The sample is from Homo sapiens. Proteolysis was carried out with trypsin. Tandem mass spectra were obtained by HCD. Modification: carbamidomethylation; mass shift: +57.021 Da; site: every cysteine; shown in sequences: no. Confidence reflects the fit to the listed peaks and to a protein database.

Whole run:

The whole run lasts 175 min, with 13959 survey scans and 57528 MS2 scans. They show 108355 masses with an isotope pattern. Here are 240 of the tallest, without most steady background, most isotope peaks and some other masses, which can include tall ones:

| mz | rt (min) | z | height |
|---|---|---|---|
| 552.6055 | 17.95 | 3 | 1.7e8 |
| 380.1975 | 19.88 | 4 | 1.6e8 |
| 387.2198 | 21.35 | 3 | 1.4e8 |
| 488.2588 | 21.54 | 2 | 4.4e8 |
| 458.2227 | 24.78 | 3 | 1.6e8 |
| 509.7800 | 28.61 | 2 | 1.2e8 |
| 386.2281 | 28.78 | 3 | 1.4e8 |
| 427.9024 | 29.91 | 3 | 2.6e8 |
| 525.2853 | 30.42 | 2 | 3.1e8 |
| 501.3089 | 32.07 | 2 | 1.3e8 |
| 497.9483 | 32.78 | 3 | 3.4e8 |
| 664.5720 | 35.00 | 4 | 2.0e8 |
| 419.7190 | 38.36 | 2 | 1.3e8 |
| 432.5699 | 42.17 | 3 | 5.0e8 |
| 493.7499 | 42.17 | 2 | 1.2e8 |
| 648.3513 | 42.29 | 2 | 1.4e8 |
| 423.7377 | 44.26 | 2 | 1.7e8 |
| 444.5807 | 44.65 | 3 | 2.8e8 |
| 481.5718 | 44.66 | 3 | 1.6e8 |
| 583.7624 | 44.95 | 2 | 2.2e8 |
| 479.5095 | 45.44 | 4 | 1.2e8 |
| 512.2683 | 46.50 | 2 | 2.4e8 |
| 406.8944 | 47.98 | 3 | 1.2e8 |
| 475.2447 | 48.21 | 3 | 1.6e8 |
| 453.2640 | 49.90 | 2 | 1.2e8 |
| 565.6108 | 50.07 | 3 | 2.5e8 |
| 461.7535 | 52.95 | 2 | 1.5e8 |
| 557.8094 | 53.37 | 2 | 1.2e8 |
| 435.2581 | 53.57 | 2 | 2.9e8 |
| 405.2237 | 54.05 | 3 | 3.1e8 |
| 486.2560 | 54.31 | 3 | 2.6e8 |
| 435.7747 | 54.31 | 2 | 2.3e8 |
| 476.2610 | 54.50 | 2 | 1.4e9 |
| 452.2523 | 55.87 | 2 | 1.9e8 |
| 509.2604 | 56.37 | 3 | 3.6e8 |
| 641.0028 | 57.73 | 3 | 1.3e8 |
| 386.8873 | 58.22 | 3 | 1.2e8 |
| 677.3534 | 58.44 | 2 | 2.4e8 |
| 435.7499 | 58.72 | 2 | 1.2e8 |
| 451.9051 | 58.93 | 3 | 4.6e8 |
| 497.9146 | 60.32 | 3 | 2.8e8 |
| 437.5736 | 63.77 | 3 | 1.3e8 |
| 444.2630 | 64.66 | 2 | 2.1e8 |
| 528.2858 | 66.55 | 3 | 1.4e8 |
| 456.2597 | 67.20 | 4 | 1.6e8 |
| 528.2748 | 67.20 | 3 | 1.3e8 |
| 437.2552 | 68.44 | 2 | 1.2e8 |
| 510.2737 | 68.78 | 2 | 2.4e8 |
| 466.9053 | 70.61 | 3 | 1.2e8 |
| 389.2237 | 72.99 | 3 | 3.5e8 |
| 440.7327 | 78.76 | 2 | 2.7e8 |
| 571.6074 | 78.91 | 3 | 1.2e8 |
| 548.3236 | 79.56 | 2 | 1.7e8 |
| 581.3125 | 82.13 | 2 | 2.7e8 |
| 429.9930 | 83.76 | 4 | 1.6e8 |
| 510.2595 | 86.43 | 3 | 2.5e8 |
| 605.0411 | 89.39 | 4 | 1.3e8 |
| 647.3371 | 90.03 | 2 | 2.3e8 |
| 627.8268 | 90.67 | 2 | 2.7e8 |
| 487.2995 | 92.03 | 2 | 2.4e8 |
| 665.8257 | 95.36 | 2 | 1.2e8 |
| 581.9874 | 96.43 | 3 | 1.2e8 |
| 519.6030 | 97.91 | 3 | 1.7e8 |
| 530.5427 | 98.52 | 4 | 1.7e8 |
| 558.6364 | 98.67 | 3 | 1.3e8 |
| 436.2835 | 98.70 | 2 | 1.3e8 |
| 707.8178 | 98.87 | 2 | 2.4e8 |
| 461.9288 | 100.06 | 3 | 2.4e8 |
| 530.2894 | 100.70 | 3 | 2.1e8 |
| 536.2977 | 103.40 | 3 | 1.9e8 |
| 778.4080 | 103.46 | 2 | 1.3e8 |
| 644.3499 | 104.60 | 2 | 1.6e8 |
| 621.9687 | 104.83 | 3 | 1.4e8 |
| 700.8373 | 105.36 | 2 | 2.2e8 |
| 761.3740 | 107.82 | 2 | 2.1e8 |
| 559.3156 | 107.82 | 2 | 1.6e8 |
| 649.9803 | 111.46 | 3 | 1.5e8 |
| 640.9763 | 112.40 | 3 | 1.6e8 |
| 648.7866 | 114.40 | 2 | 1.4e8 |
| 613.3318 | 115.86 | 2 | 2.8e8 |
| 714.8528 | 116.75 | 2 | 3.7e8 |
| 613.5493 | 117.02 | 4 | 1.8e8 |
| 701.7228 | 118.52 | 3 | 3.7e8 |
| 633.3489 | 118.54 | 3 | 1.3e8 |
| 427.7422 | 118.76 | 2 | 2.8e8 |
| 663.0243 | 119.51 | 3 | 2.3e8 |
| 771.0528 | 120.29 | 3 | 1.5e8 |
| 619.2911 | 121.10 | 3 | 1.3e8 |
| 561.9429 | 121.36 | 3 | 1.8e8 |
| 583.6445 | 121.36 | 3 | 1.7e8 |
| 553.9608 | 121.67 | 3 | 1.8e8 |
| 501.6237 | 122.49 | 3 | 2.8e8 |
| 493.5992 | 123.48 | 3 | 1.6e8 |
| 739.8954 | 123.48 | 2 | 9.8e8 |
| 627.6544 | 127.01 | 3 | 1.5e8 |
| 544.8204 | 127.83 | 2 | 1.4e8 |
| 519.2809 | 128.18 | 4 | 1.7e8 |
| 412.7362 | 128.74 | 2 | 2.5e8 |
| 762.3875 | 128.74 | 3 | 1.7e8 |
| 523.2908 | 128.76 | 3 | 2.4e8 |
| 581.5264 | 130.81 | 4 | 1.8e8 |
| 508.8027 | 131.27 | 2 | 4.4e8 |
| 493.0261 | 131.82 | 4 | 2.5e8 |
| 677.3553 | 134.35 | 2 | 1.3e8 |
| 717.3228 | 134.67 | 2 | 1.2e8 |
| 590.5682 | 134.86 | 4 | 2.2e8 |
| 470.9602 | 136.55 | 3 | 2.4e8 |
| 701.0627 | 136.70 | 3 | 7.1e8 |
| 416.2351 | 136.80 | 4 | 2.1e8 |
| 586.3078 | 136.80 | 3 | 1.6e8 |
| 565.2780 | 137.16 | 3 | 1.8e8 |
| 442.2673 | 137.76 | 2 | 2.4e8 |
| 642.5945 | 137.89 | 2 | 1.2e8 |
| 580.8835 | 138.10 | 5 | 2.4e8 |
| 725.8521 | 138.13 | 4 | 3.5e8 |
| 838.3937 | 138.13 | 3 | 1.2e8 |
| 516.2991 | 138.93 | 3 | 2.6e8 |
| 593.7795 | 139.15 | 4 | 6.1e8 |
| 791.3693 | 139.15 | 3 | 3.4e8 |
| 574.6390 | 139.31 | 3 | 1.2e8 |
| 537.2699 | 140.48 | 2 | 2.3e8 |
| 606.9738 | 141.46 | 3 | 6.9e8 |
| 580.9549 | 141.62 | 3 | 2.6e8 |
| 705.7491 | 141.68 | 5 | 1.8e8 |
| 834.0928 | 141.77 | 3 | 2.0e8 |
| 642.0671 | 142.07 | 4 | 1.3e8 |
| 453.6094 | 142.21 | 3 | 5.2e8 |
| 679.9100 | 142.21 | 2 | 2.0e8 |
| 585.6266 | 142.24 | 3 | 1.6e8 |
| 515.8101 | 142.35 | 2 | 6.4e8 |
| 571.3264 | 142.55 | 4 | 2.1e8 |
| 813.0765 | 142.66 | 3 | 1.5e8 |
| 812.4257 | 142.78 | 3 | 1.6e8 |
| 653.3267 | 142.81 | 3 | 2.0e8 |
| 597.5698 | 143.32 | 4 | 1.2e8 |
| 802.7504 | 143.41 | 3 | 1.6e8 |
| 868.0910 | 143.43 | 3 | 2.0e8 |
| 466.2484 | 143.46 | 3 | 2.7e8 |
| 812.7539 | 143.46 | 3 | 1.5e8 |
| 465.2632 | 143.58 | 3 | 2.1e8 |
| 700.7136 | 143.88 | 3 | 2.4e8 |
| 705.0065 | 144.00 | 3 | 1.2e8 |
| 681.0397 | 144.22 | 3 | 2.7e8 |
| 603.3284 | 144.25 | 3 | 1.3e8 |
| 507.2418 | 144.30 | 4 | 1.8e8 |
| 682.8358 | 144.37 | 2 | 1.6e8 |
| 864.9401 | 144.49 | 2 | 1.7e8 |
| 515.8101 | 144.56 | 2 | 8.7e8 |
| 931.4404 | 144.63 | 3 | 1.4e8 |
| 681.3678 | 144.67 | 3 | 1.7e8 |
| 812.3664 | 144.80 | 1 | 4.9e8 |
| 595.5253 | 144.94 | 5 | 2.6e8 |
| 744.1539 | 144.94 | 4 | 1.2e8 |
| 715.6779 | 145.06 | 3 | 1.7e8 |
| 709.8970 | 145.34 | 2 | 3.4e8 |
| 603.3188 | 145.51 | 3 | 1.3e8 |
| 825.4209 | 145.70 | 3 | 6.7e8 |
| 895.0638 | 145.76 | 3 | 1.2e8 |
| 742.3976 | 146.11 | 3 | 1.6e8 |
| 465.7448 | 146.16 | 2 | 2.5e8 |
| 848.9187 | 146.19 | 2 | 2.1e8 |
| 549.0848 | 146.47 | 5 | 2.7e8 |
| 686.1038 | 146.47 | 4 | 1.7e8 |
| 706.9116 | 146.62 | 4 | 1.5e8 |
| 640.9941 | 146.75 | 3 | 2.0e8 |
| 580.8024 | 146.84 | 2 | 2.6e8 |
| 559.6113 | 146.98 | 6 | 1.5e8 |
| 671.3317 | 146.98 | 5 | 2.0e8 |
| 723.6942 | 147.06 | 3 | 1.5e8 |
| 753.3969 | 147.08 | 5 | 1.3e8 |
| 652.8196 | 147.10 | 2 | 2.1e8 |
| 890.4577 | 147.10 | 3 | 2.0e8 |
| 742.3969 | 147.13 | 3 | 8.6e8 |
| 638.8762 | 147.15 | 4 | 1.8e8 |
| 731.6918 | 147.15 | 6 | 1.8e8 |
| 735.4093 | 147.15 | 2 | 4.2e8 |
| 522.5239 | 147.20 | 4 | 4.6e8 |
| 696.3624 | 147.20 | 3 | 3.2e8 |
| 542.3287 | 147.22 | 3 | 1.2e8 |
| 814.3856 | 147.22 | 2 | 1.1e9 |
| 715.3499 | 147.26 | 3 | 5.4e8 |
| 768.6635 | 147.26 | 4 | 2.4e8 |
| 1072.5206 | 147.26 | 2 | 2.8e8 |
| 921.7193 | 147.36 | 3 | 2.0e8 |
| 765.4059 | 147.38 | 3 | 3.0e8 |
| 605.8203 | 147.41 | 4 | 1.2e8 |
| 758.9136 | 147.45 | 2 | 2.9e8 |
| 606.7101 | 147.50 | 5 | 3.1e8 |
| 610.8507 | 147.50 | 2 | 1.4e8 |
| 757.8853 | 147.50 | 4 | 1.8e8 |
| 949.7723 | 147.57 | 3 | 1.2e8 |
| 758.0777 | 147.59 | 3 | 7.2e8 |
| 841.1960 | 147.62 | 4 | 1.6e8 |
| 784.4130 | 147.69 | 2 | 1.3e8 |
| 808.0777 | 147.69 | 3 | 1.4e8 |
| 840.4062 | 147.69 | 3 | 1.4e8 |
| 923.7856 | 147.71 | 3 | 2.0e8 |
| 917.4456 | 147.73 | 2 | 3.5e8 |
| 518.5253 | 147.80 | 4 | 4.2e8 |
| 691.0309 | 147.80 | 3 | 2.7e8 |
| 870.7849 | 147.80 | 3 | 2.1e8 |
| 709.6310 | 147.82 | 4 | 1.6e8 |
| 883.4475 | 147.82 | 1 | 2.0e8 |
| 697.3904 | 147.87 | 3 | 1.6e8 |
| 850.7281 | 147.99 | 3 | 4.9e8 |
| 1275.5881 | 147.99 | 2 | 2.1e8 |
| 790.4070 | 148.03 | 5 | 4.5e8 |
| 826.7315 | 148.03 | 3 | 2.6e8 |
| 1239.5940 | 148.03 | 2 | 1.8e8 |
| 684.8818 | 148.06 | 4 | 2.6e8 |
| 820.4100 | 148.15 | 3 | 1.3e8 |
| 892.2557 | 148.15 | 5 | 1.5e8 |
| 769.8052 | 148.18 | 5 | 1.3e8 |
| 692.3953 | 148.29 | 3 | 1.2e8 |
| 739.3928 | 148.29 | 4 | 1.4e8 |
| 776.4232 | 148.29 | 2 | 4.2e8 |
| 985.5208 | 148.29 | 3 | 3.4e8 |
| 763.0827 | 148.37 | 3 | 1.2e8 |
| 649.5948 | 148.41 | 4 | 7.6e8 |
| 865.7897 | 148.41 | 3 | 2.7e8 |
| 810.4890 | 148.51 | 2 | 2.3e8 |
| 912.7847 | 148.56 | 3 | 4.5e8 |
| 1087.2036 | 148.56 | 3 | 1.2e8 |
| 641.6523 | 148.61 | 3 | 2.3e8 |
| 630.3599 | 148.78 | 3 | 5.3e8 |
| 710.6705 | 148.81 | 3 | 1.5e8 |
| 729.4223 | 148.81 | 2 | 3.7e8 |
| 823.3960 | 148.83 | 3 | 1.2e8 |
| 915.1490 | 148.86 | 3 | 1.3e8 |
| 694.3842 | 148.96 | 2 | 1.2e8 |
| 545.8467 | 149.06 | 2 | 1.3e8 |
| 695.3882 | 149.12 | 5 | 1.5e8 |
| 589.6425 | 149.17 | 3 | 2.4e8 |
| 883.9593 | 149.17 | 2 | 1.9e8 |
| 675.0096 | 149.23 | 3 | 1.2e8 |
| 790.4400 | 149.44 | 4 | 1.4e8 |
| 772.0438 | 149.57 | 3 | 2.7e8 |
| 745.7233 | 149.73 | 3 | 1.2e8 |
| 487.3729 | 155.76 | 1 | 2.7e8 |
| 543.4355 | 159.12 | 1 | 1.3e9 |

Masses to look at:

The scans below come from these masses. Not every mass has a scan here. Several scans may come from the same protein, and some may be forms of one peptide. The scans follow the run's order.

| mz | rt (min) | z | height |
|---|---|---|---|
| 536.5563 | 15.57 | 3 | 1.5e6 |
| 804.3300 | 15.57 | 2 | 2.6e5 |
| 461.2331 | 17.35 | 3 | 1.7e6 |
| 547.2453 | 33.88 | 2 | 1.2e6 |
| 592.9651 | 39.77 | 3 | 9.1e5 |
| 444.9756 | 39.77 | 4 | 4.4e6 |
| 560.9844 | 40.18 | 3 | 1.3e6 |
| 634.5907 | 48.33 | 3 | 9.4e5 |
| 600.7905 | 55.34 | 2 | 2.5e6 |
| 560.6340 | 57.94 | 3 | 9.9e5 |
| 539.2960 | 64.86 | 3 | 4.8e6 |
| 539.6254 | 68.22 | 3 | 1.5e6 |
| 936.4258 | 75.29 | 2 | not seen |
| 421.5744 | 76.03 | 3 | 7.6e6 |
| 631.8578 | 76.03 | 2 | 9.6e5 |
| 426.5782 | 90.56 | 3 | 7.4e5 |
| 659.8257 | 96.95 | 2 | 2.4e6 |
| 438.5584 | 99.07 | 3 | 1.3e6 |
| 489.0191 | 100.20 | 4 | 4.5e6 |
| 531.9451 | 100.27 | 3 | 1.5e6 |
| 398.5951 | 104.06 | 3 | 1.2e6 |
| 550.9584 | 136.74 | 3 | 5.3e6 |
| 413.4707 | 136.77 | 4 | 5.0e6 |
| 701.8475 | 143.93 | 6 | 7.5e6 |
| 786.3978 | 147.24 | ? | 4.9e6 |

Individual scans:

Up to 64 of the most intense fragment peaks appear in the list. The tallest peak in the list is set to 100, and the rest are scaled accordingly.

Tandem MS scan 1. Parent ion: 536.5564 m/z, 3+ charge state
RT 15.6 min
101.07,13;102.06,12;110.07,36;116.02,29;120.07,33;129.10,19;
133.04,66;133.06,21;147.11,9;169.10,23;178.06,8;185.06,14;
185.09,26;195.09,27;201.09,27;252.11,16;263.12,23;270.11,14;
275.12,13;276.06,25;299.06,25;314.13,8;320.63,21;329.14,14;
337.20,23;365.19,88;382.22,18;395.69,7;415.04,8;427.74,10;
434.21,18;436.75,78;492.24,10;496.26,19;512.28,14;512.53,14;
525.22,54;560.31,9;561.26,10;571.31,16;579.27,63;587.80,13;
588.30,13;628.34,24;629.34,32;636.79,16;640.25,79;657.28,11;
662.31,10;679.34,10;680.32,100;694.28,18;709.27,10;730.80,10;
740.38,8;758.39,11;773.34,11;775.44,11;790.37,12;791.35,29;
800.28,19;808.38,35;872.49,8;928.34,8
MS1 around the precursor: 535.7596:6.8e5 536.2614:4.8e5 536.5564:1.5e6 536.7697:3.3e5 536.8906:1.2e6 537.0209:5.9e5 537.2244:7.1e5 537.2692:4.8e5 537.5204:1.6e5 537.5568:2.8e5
Labelled peaks:
Q immonium: 101.07
y1-H2O+: 102.06
H immonium: 110.07
y1+: 120.07
C(cam) immonium: 133.04
b2+: 195.09
b3+: 252.11
b5++: 263.12
int(CD): 276.06
b6++: 320.63
a4+: 337.20
b4+: 365.19
y7-H2O++: 395.69
y4+: 492.24
b5+: 525.22
y5-H2O+: 561.26
y5+: 579.27
b6+: 640.25
y6-H2O+: 662.31
y6+: 680.32
b12++: 694.28
y7-H2O+: 790.37
y7-NH3+: 791.35
b7+: 800.28
y7+: 808.38
b8+: 928.34
Ranking:
- HGGICDCQTSRDTT	99%

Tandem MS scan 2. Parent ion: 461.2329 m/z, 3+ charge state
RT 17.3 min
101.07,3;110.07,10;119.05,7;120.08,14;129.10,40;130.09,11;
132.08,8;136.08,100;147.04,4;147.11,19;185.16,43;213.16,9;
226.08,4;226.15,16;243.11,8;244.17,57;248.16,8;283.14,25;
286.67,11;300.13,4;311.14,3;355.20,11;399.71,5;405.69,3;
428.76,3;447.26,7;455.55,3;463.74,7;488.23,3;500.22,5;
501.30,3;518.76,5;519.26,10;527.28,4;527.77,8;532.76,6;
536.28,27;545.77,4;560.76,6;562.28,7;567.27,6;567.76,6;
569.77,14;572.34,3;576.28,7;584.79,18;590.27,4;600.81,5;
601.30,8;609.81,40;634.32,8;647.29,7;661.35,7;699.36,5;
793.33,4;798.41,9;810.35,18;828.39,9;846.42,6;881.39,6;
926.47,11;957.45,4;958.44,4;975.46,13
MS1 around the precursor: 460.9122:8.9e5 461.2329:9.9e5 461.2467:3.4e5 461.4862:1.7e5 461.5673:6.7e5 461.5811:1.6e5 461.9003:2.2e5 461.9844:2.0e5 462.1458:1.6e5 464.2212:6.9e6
Labelled peaks:
F immonium: 120.08
y1-H2O+: 129.10
y1-NH3+: 130.09
Y immonium: 136.08
y1+: 147.11
y2-H2O+: 226.15
y2+: 244.17
a2+: 283.14
y5++: 286.67
b2+: 311.14
y3-H2O+: 355.20
precursor-NH3+++: 455.55
int(NRND): 500.22
y4+: 501.30
y9-H2O++: 527.28
y9-NH3++: 527.77
y9++: 536.28
b9-H2O++: 560.76
b9++: 569.77
y5+: 572.34
y10-H2O++: 600.81
y10-NH3++: 601.30
y10++: 609.81
b6+: 810.35
b7+: 881.39
Ranking:
- YFNRNDAKEPK	99%

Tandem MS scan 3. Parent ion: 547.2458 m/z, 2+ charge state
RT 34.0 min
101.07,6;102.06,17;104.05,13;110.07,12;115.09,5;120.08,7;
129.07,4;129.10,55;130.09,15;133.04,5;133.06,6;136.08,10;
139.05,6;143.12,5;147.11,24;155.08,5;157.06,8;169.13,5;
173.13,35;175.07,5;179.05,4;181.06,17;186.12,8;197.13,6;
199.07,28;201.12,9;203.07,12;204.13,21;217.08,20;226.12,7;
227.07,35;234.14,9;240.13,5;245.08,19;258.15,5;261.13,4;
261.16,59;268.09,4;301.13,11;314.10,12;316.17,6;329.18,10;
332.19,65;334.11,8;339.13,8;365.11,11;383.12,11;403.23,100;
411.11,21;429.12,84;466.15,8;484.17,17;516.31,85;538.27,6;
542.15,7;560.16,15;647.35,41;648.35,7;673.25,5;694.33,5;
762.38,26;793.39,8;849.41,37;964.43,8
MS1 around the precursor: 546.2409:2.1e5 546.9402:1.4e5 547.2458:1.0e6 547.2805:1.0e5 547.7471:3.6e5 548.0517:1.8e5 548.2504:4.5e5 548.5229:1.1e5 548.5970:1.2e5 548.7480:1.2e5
Labelled peaks:
int(AG-CO): 101.07
a1+: 102.06
M immonium: 104.05
int(AG): 129.07
y1-H2O+: 129.10
y1-NH3+: 130.09
y1+: 147.11
int(DS-CO): 175.07
y2-H2O+: 186.12
int(DS): 203.07
y2+: 204.13
a2+: 217.08
b2-H2O+: 227.07
b2+: 245.08
y3+: 261.16
b3-H2O+: 314.10
int(MLA): 316.17
y4+: 332.19
int(SDM): 334.11
y5+: 403.23
b4-H2O+: 429.12
y6+: 516.31
b5-H2O+: 560.16
y7+: 647.35
b6-H2O+: 673.25
y8+: 762.38
y9+: 849.41
y10+: 964.43
Ranking:
- EDSDMLAAGGK	99%

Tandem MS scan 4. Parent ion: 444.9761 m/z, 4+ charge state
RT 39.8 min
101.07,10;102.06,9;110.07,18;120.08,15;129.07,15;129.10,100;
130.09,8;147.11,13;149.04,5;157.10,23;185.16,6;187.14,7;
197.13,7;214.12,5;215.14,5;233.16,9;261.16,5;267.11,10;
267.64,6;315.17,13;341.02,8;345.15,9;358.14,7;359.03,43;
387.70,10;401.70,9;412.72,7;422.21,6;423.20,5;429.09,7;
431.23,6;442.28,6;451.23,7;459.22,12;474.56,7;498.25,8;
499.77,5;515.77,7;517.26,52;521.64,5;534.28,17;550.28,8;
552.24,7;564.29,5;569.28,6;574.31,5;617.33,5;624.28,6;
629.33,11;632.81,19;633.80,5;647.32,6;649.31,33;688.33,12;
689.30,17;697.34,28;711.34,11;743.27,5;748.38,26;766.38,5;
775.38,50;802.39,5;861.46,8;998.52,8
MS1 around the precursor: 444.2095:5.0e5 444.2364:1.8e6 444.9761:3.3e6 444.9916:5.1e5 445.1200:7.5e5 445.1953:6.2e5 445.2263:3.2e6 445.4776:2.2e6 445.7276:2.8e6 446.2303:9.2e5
Labelled peaks:
a2+: 101.07
E immonium: 102.06
H immonium: 110.07
b2+: 129.07
y1-H2O+: 129.10
y1-NH3+: 130.09
y1+: 147.11
int(GV): 157.10
int(GVG): 214.12
int(EH): 267.11
y4++: 267.64
y10+++: 422.21
int(GVEH): 423.20
y7++: 431.23
y12+++: 498.25
y8++: 499.77
y13+++: 517.26
y4+: 534.28
y14+++: 550.28
y9++: 564.29
y10++: 632.81
y5+: 649.31
y11-H2O++: 688.33
y11++: 697.34
y6+: 748.38
y13++: 775.38
y7+: 861.46
y8+: 998.52
Ranking:
- AGVGVEHEHLVDCARK	99%

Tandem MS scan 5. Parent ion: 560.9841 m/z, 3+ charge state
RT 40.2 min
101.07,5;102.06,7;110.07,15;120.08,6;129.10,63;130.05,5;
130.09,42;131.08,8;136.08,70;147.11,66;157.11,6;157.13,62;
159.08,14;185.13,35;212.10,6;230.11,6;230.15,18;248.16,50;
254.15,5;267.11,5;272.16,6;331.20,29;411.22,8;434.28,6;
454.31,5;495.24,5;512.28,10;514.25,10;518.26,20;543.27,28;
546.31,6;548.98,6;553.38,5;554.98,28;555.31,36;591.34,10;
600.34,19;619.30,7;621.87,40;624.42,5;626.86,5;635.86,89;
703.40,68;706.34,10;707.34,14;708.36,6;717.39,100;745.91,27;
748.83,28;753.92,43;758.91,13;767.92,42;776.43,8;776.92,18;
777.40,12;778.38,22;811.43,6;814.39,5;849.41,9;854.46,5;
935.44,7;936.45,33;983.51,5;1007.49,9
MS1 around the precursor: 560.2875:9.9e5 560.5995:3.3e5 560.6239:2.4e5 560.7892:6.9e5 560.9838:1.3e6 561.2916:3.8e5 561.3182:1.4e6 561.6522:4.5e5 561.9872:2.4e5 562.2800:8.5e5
Labelled peaks:
y1-H2O+: 129.10
y1-NH3+: 130.09
int(AS-CO): 131.08
Y immonium: 136.08
y1+: 147.11
int(AL-CO): 157.13
int(AS): 159.08
int(AL): 185.13
y2-H2O+: 230.15
y2+: 248.16
y3+: 411.22
b8++: 434.28
b4+: 454.31
b5+: 553.38
precursor-H2O+++: 554.98
precursor-NH3+++: 555.31
b12-H2O++: 591.34
b12++: 600.34
b6+: 624.42
b13-H2O++: 626.86
b13++: 635.86
b14++: 717.39
y15-H2O++: 753.92
b15-H2O++: 758.91
b15++: 767.92
y8+: 814.39
Ranking:
- RALIVASRGSTSAYTK	99%

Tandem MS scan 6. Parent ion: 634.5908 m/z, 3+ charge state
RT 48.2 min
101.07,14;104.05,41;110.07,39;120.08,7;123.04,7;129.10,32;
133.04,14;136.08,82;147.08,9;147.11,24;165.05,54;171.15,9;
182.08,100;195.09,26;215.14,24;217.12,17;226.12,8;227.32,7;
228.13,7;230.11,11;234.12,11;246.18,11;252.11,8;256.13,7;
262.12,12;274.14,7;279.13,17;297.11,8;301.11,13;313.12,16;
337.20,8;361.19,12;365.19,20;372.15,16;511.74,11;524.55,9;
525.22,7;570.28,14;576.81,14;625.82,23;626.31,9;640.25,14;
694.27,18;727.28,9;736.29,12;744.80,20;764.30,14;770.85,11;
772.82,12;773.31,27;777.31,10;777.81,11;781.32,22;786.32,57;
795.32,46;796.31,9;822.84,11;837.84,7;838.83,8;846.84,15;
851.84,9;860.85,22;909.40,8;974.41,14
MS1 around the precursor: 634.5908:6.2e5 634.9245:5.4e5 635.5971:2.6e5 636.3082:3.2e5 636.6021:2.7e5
Against scan 1, this peptide measures about 294.10 Da heavier. Recurring here: scan 1's b2+, b3+, b4+, b5+, b6+ and b12++. Moved by the same mass: scan 1's y6+ to 974.41 (y8+ here).
Labelled peaks:
Q immonium: 101.07
M immonium: 104.05
H immonium: 110.07
C(cam) immonium: 133.04
Y immonium: 136.08
y1+: 182.08
b2+: 195.09
int(GGI): 228.13
int(QT): 230.11
b3+: 252.11
y2+: 313.12
a4+: 337.20
b4+: 365.19
b5+: 525.22
b6+: 640.25
b12++: 694.27
b13-NH3++: 736.29
b13++: 744.80
b14-H2O++: 786.32
b14++: 795.32
b15-H2O++: 851.84
b15++: 860.85
y8+: 974.41
Ranking:
- HGGICDCQTSRDTTMY	99%

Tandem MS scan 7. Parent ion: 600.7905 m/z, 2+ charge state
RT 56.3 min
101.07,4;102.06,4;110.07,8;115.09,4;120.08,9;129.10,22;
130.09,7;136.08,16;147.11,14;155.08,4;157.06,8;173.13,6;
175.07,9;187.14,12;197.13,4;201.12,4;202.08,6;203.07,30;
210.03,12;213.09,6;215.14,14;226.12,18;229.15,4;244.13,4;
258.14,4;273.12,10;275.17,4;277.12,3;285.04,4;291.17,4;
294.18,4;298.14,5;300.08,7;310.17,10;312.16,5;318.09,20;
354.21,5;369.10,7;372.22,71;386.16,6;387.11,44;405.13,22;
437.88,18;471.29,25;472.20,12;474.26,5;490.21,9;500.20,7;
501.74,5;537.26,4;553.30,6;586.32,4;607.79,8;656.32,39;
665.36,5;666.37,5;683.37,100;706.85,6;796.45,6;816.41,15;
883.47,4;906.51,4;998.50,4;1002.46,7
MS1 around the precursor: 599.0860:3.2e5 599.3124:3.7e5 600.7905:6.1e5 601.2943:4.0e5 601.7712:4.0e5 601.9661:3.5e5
Labelled peaks:
Q immonium: 101.07
y1-H2O+: 129.10
y1-NH3+: 130.09
y1+: 147.11
int(SI-CO): 173.13
a2+: 175.07
int(VP): 197.13
int(SI): 201.12
b2+: 203.07
int(PD): 213.09
int(PQ): 226.12
y2-NH3+: 258.14
y2+: 275.17
b3-H2O+: 300.08
int(PDV): 312.16
b3+: 318.09
y3-H2O+: 354.21
y3+: 372.22
b4-H2O+: 387.11
b4+: 405.13
y4+: 471.29
b5-H2O+: 500.20
int(PDVPQ): 537.26
y5+: 586.32
y6-H2O+: 665.36
y6+: 683.37
y7+: 796.45
Ranking:
- SDDSIPDVPQK	99%

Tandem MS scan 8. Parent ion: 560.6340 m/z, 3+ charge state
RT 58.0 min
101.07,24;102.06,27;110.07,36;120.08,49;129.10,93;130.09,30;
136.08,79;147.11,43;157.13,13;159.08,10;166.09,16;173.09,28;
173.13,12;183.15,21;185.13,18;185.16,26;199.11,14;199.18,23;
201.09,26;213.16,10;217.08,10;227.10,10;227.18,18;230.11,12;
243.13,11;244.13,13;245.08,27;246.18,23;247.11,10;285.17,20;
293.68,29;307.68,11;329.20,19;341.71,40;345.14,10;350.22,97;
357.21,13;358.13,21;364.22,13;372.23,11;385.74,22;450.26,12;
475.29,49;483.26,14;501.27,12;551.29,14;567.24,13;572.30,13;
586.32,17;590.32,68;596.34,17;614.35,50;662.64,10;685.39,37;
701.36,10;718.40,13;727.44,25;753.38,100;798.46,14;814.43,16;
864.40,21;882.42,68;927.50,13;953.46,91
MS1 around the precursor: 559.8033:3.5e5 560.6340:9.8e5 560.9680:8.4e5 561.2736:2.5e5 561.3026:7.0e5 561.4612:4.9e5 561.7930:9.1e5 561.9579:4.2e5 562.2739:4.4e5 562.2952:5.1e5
Labelled peaks:
Q immonium: 101.07
E immonium: 102.06
y1-H2O+: 129.10
y1-NH3+: 130.09
Y immonium: 136.08
y1+: 147.11
int(IA-CO): 157.13
int(AE-CO): 173.09
int(IA): 185.13
int(II-CO): 199.18
int(AE): 201.09
int(DT): 217.08
b2-NH3+: 227.10
int(II): 227.18
int(TQ): 230.11
int(EI): 243.13
b2+: 244.13
y2+: 246.18
b5++: 307.68
int(DTQ): 345.14
y3-NH3+: 357.21
b6++: 364.22
b3+: 372.23
y4+: 475.29
b4-H2O+: 483.26
b4+: 501.27
y5-H2O+: 572.30
y5+: 590.32
b5-H2O+: 596.34
b5+: 614.35
b6+: 727.44
y6+: 753.38
b7+: 798.46
y7-H2O+: 864.40
y7+: 882.42
y8+: 953.46
Ranking:
- KDKEIIAEYDTQVK	98%

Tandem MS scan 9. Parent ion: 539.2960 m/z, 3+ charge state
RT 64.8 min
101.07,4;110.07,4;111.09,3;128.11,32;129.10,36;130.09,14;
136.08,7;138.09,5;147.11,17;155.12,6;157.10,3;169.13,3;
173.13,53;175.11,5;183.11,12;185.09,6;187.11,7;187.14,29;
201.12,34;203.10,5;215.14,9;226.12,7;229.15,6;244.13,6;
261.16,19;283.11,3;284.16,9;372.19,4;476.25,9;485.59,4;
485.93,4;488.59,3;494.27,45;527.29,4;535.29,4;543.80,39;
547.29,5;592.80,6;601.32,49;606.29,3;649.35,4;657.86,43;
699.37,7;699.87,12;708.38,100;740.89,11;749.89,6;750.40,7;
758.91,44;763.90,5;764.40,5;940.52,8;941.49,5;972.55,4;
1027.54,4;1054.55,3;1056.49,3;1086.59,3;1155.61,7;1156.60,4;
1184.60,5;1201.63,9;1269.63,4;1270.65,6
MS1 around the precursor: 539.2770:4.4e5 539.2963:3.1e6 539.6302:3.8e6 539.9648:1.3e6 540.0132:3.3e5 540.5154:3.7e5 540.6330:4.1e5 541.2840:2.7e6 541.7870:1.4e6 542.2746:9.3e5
Labelled peaks:
Q immonium: 101.07
y1-H2O+: 129.10
y1-NH3+: 130.09
y1+: 147.11
a2+: 173.13
int(TT-CO): 175.11
b2-H2O+: 183.11
int(TT-H2O): 185.09
int(TL-CO): 187.14
b2+: 201.12
int(TT): 203.10
int(TL): 215.14
y2-NH3+: 244.13
y2+: 261.16
b3-H2O+: 284.16
y3-NH3+: 372.19
y4+: 476.25
y10-NH3++: 535.29
y10++: 543.80
y5+: 547.29
y11-NH3++: 592.80
y11++: 601.32
y12-NH3++: 649.35
y12++: 657.86
y13-H2O++: 699.37
y13-NH3++: 699.87
y13++: 708.38
y14-H2O++: 749.89
y14-NH3++: 750.40
y14++: 758.91
y11-NH3+: 1184.60
y11+: 1201.63
Ranking:
- VTTLDNGLRVASQNK	99%

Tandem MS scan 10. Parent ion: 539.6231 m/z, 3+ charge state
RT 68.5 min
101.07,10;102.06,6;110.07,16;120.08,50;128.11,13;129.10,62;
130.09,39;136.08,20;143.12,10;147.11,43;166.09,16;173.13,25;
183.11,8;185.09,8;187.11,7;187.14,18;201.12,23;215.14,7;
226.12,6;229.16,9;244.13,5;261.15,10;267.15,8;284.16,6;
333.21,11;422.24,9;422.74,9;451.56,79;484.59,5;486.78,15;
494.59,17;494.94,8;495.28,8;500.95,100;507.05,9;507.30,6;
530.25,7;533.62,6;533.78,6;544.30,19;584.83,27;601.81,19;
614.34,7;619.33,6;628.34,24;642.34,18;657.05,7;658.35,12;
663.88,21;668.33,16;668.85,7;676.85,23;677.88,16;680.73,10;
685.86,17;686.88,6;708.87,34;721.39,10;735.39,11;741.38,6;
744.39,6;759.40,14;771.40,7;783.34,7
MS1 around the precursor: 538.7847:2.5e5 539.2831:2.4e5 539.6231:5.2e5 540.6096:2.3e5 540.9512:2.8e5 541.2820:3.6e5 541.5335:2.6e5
Against scan 9, the neutral mass is about 0.98 Da heavier. Shared peaks include that scan's b2+, y1+ and y2+. Moved by the same mass, divided by the ion's charge: that scan's y10++ to 544.30, y11++ to 601.81, y12++ to 658.35, y13++ to 708.87, y14++ to 759.40.
Labelled peaks:
Q immonium: 101.07
y1-H2O+: 129.10
y1-NH3+: 130.09
y1+: 147.11
a2+: 173.13
b2-H2O+: 183.11
b2+: 201.12
y2-NH3+: 244.13
y2+: 261.15
b3-H2O+: 284.16
y9++: 486.78
y5-NH3+: 530.25
precursor-H2O+++: 533.62
y10++: 544.30
y11++: 601.81
y6-H2O+: 628.34
y12++: 658.35
y13++: 708.87
y14++: 759.40
Ranking:
- VTTLDN(deam)GLRVASQNK	98%

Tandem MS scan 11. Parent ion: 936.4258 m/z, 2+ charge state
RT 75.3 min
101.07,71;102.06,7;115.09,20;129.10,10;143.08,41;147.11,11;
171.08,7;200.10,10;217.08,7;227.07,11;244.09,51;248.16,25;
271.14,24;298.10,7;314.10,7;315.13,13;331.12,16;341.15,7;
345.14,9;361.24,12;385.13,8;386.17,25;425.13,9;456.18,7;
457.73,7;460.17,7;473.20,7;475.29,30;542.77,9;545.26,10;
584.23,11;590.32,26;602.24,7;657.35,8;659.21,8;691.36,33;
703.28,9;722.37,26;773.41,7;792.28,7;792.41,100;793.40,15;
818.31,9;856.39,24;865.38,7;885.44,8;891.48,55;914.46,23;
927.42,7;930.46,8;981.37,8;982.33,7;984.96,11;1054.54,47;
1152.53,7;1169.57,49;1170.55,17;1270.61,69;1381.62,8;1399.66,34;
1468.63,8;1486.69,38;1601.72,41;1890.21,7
Labelled peaks:
Q immonium: 101.07
E immonium: 102.06
a2+: 115.09
y1-H2O+: 129.10
b2+: 143.08
y1+: 147.11
int(AQ): 200.10
int(SE): 217.08
int(QD): 244.09
y2+: 248.16
b3+: 271.14
int(AQD): 315.13
int(QDS): 331.12
y3+: 361.24
b4+: 386.17
b5-NH3+: 456.18
int(QDSE): 460.17
b5+: 473.20
y4+: 475.29
b6-H2O+: 584.23
y5+: 590.32
b6+: 602.24
y6+: 691.36
b7+: 703.28
y7+: 792.41
b8+: 818.31
y15-H2O++: 856.39
y15++: 865.38
y8+: 891.48
precursor-H2O++: 927.42
b9+: 981.37
y9+: 1054.54
y10-NH3+: 1152.53
y10+: 1169.57
y11+: 1270.61
y12+: 1399.66
y13+: 1486.69
y14+: 1601.72
Ranking:
- AAQDSETDYVTTDNLTK	99%

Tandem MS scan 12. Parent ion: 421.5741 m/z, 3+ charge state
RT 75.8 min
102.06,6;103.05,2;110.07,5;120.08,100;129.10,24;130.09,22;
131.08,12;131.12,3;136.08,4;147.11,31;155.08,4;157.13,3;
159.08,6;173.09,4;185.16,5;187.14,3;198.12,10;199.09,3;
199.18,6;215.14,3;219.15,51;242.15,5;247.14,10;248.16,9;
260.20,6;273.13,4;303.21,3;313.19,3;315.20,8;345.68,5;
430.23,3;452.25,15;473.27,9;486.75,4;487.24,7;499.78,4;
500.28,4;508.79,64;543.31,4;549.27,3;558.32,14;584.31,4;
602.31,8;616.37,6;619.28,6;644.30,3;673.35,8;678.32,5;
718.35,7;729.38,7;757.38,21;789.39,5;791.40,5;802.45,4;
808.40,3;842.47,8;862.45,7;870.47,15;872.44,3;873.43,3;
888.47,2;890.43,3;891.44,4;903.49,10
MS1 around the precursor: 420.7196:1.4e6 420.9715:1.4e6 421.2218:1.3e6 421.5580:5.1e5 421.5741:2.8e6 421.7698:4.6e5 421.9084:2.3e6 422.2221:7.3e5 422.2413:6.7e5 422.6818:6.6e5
Labelled peaks:
E immonium: 102.06
F immonium: 120.08
y1-H2O+: 129.10
y1-NH3+: 130.09
y1+: 147.11
int(LT-CO): 187.14
int(LT): 215.14
a2+: 219.15
int(GAL): 242.15
b2+: 247.14
y2+: 260.20
y8++: 452.25
y9-H2O++: 499.78
int(LTER): 500.28
y9++: 508.79
y10++: 558.32
y7+: 802.45
y8+: 903.49
Ranking:
- FVLTEREGALK	99%

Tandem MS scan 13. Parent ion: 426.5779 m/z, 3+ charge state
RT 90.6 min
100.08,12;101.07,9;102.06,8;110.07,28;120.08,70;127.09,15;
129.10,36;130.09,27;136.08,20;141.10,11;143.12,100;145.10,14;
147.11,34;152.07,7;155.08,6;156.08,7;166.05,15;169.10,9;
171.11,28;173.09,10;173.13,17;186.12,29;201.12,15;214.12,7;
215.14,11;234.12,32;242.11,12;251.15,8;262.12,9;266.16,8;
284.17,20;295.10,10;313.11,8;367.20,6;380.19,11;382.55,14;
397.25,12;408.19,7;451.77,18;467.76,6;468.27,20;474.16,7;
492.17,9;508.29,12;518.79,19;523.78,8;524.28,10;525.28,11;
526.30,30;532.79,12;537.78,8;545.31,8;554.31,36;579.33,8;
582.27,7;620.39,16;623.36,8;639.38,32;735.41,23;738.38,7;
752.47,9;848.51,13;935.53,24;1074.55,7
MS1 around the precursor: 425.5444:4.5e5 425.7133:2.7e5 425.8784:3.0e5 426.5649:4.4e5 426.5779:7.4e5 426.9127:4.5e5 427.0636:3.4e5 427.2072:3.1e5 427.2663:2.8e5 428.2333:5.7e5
Labelled peaks:
F immonium: 120.08
y1-H2O+: 129.10
y1-NH3+: 130.09
a2+: 143.12
y1+: 147.11
b2+: 171.11
y8++: 468.27
y9++: 518.79
y10-H2O++: 545.31
y10++: 554.31
y5+: 620.39
y6+: 735.41
y8+: 935.53
Ranking:
- AVATSLDGRFLK	99%

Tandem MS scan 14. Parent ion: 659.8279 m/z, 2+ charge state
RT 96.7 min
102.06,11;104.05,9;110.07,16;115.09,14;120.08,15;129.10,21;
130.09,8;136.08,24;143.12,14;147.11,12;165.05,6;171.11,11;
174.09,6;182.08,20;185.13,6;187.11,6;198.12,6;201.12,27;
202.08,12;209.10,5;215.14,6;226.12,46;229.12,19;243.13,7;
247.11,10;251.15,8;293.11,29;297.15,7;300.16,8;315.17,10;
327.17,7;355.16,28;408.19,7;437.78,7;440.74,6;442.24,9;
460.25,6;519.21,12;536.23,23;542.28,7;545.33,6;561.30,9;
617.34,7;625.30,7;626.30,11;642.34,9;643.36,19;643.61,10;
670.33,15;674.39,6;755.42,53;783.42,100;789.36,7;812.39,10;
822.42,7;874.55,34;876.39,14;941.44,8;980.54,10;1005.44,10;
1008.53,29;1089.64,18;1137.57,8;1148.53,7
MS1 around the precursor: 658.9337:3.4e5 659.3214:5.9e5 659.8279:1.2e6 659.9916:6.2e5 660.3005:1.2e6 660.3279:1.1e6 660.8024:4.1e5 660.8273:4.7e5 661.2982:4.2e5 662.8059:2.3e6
Labelled peaks:
E immonium: 102.06
M immonium: 104.05
Y immonium: 136.08
a2+: 143.12
b2+: 171.11
y1+: 182.08
y2-H2O+: 293.11
int(PQE): 355.16
b8++: 440.74
b4+: 442.24
y4-NH3+: 519.21
y4+: 536.23
a6+: 642.34
b6+: 670.33
a7+: 755.42
b7+: 783.42
a9+: 980.54
b9+: 1008.53
b10+: 1137.57
Ranking:
- AVDRPMLPQEY	99%

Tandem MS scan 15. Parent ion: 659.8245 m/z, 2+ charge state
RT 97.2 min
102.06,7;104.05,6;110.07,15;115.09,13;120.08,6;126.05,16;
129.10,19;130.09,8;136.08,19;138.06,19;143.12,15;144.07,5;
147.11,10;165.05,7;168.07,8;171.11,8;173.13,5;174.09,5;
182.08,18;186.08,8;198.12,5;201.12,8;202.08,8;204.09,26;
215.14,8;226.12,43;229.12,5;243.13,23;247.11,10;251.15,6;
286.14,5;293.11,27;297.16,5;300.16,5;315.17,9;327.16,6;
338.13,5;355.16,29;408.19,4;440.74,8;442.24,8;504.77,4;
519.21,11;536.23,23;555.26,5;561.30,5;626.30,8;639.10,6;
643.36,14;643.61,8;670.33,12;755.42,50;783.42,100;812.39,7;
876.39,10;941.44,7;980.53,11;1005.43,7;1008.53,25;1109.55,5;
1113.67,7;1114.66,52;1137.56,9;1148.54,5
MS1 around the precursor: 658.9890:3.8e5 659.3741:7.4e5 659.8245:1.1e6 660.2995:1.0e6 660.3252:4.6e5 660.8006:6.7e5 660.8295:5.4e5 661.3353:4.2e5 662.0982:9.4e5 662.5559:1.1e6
The same precursor as scan 14. Shared peaks include that scan's b4+, b6+, b7+, b8++, b9+, b10+, y1+ and y4+.
Labelled peaks:
E immonium: 102.06
M immonium: 104.05
Y immonium: 136.08
a2+: 143.12
b2+: 171.11
y1+: 182.08
b3+: 286.14
y2-H2O+: 293.11
int(PQE): 355.16
b8++: 440.74
b4+: 442.24
b9++: 504.77
y4-NH3+: 519.21
y4+: 536.23
b6+: 670.33
a7+: 755.42
b7+: 783.42
a9+: 980.53
b9+: 1008.53
b10+: 1137.56
y9+: 1148.54
Ranking:
- AVDRPMLPQEY	99%

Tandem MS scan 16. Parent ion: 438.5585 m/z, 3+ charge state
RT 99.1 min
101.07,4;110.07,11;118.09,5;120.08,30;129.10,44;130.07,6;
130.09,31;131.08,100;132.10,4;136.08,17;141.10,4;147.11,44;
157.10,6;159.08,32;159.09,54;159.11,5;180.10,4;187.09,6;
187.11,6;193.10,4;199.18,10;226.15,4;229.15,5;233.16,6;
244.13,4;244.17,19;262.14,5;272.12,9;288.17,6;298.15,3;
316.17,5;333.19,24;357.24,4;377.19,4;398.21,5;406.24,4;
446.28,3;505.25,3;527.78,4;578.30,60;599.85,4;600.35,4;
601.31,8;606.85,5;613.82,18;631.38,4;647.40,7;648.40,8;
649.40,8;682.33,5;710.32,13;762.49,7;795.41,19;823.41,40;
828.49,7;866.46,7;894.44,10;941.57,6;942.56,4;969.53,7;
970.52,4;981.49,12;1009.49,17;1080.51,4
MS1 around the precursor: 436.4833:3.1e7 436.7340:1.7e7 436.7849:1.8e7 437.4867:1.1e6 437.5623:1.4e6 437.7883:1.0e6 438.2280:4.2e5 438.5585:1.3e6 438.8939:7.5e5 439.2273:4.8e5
Labelled peaks:
F immonium: 120.08
y1-H2O+: 129.10
y1-NH3+: 130.09
a2+: 131.08
Y immonium: 136.08
y1+: 147.11
b2+: 159.08
W immonium: 159.09
y2-NH3+: 316.17
y2+: 333.19
int(GYR): 377.19
y3+: 446.28
y9++: 578.30
y10++: 613.82
b9+: 981.49
Ranking:
- SAGYREGFLWK	99%

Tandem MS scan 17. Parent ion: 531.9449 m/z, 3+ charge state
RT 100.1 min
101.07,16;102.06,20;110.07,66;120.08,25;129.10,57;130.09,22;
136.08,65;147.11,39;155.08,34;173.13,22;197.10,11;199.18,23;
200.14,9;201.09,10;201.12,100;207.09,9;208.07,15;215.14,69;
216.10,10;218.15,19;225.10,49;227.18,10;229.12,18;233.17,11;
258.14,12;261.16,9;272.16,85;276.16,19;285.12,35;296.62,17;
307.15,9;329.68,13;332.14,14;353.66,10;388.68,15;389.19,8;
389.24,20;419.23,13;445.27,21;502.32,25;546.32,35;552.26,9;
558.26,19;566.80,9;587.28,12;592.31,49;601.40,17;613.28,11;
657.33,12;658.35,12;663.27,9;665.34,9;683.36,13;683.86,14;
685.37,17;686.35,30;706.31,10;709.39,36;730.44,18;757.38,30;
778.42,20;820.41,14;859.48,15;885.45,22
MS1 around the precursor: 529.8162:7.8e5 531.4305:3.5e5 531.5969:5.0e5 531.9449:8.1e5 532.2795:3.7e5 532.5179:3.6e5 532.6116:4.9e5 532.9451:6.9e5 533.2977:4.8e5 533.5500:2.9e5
Labelled peaks:
Q immonium: 101.07
y1-H2O+: 129.10
y1-NH3+: 130.09
Y immonium: 136.08
y1+: 147.11
y2-H2O+: 200.14
a2+: 201.12
int(TGG): 216.10
y2+: 218.15
b2+: 229.12
int(SVA): 258.14
y8++: 419.23
y5+: 445.27
y6+: 546.32
b5+: 587.28
a6+: 658.35
y13++: 683.36
y13++ iso1: 683.86
b6+: 686.35
y7+: 709.39
b7+: 757.38
y8-NH3+: 820.41
b8+: 885.45
Ranking:
- DIDRSVAQYTGGIAK	99%

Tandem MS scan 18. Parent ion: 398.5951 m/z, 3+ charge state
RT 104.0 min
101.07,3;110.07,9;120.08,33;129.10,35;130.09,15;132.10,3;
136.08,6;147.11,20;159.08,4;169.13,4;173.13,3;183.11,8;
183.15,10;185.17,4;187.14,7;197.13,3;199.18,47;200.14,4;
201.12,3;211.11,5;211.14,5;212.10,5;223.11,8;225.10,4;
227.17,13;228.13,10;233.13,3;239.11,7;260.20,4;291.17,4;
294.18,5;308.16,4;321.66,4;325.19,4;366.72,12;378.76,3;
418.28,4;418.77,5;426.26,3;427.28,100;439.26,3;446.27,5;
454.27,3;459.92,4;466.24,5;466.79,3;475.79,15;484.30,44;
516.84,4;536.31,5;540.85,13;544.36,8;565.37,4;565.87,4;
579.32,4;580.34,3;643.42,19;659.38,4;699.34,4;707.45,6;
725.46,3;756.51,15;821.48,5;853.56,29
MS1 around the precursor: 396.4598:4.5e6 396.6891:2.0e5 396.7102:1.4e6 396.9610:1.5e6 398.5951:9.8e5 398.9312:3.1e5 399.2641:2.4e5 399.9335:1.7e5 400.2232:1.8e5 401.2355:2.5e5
Labelled peaks:
Q immonium: 101.07
y1-H2O+: 129.10
y1-NH3+: 130.09
y1+: 147.11
int(PL-CO): 183.15
a2+: 199.18
int(LN-CO): 200.14
int(PL): 211.14
int(NP): 212.10
b2+: 227.17
int(LN): 228.13
y2+: 260.20
int(LNP): 325.19
y6++: 378.76
y7-NH3++: 418.77
y7++: 427.28
y8-NH3++: 475.79
y8++: 484.30
y9++: 540.85
y4+: 544.36
y5+: 643.42
int(PLVRQL): 707.45
y6+: 756.51
y7+: 853.56
Ranking:
- LLNPLVRQLK	99%

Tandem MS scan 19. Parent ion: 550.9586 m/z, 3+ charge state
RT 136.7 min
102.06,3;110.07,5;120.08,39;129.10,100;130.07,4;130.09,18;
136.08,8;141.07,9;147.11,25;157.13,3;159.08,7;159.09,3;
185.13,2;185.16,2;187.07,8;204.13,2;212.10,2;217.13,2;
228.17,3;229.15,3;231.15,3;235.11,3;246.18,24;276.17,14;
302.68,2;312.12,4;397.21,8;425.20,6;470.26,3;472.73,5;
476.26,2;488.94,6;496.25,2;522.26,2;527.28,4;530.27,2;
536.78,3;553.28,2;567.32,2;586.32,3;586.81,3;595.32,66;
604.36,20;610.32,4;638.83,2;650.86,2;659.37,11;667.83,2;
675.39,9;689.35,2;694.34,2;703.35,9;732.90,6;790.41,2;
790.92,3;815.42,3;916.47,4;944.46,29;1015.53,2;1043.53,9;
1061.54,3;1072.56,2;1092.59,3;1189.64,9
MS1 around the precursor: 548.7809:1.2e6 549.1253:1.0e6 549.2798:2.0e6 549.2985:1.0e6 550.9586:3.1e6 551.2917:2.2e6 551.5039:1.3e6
Labelled peaks:
E immonium: 102.06
F immonium: 120.08
y1-H2O+: 129.10
y1-NH3+: 130.09
y1+: 147.11
a2+: 159.08
W immonium: 159.09
b2+: 187.07
y2-H2O+: 228.17
y2-NH3+: 229.15
y2+: 246.18
int(FK): 276.17
y11+++: 488.94
b8++: 496.25
y12+++: 527.28
int(PFER): 530.27
b9-H2O++: 536.78
y9-H2O++: 586.32
y9-H2O++ iso1: 586.81
y9++: 595.32
b10++: 638.83
y10-NH3++: 650.86
y10++: 659.37
b11-H2O++: 694.34
b11++: 703.35
y11++: 732.90
y12++: 790.41
y12++ iso1: 790.92
int(PFERVW): 815.42
b9-H2O+: 1072.56
y8+: 1092.59
y9+: 1189.64
Ranking:
- ADFKPFERVWEVK	99%

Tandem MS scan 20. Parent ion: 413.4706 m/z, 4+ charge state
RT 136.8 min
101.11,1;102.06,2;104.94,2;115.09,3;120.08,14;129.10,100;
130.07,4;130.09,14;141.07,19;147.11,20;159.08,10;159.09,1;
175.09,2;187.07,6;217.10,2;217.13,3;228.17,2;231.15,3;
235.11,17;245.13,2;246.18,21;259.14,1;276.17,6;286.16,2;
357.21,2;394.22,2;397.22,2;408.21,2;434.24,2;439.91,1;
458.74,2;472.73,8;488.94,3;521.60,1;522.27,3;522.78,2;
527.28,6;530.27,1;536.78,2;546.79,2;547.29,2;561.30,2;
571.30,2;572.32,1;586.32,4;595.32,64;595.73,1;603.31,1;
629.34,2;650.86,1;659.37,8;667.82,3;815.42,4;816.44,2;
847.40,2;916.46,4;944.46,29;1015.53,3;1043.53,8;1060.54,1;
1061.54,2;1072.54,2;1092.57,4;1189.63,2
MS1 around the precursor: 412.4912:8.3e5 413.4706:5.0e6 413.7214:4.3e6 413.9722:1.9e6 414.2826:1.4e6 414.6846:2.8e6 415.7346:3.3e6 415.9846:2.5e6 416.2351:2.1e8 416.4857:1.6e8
Same neutral mass as scan 19, at another charge and at about the same time. The peaks in common include that scan's y1+, y2+, y8+, y9+, y9++, y10++, y11+++ and y12+++.
Labelled peaks:
K immonium: 101.11
E immonium: 102.06
F immonium: 120.08
y1-H2O+: 129.10
y1-NH3+: 130.09
y1+: 147.11
a2+: 159.08
W immonium: 159.09
b2+: 187.07
int(PF-CO): 217.13
y2-H2O+: 228.17
int(PF): 245.13
y2+: 246.18
int(FK): 276.17
int(VW): 286.16
y3-H2O+: 357.21
y9+++: 397.22
y10+++: 439.91
y11+++: 488.94
y12+++: 527.28
int(PFER): 530.27
b9-H2O++: 536.78
y8++: 546.79
y8++ iso1: 547.29
y4+: 561.30
int(ERVW): 571.30
y9-H2O++: 586.32
y9++: 595.32
int(PFERV): 629.34
y10-NH3++: 650.86
y10++: 659.37
int(PFERVW): 815.42
y8+: 1092.57
y9+: 1189.63
Ranking:
- ADFKPFERVWEVK	99%

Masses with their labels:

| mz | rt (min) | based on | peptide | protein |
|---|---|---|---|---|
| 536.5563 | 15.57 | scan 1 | HGGICDCQTSRDTT | PMPCA |
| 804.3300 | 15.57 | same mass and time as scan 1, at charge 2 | HGGICDCQTSRDTT | PMPCA |
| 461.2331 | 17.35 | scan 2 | YFNRNDAKEPK | ADAP1 |
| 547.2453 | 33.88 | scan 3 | EDSDMLAAGGK | RTN4 |
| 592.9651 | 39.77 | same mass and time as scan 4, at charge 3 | AGVGVEHEHLVDCARK | PMPCA |
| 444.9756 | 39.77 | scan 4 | AGVGVEHEHLVDCARK | PMPCA |
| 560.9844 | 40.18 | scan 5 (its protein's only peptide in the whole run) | RALIVASRGSTSAYTK | SNUPN (rests on one peptide) |
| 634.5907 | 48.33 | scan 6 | HGGICDCQTSRDTTMY | PMPCA |
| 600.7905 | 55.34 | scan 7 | SDDSIPDVPQK | RTN4 |
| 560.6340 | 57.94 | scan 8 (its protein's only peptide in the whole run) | KDKEIIAEYDTQVK | SRGAP2 (or a close relative) (rests on one peptide) |
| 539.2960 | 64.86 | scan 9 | VTTLDNGLRVASQNK | PMPCA |
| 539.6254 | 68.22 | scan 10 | VTTLDN(deam)GLRVASQNK | PMPCA |
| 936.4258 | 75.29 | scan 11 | AAQDSETDYVTTDNLTK | RTN4 |
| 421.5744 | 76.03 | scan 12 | FVLTEREGALK | ADAP1 |
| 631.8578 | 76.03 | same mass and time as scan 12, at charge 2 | FVLTEREGALK | ADAP1 |
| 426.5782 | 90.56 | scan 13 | AVATSLDGRFLK | WNK2 |
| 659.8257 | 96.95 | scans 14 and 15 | AVDRPMLPQEY | ADAP1 |
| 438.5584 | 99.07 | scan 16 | SAGYREGFLWK | ADAP1 |
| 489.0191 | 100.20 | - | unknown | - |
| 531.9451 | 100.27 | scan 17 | DIDRSVAQYTGGIAK | PMPCA |
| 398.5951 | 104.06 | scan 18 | LLNPLVRQLK | WNK2 |
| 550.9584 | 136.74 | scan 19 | ADFKPFERVWEVK | RTN4 |
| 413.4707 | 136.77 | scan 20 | ADFKPFERVWEVK | RTN4 |
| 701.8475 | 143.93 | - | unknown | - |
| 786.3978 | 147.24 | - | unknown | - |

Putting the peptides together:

- Scans 1, 4, 6, 9, 10 and 17: 5 peptides of Mitochondrial-processing peptidase subunit alpha (PMPCA, Q10713). These scans cover residues 69-83, 136-151, 254-269 and 285-299 of its 525 residues.
- Scans 2, 12, 14, 15 and 16: 4 peptides of Arf-GAP with dual PH domain-containing protein 1 (ADAP1, O75689). These scans cover residues 128-138, 151-172 and 354-364 of its 374 residues.
- Scans 3, 7, 11, 19 and 20: 4 peptides of Reticulon-4 (RTN4, Q9NQC3). These scans cover residues 385-397, 401-411, 521-537 and 749-759 of its 1192 residues.
- Scans 13 and 18: 2 peptides of Serine/threonine-protein kinase WNK2 (WNK2, Q9Y3S1). These scans cover residues 185-196 and 1996-2005 of its 2297 residues.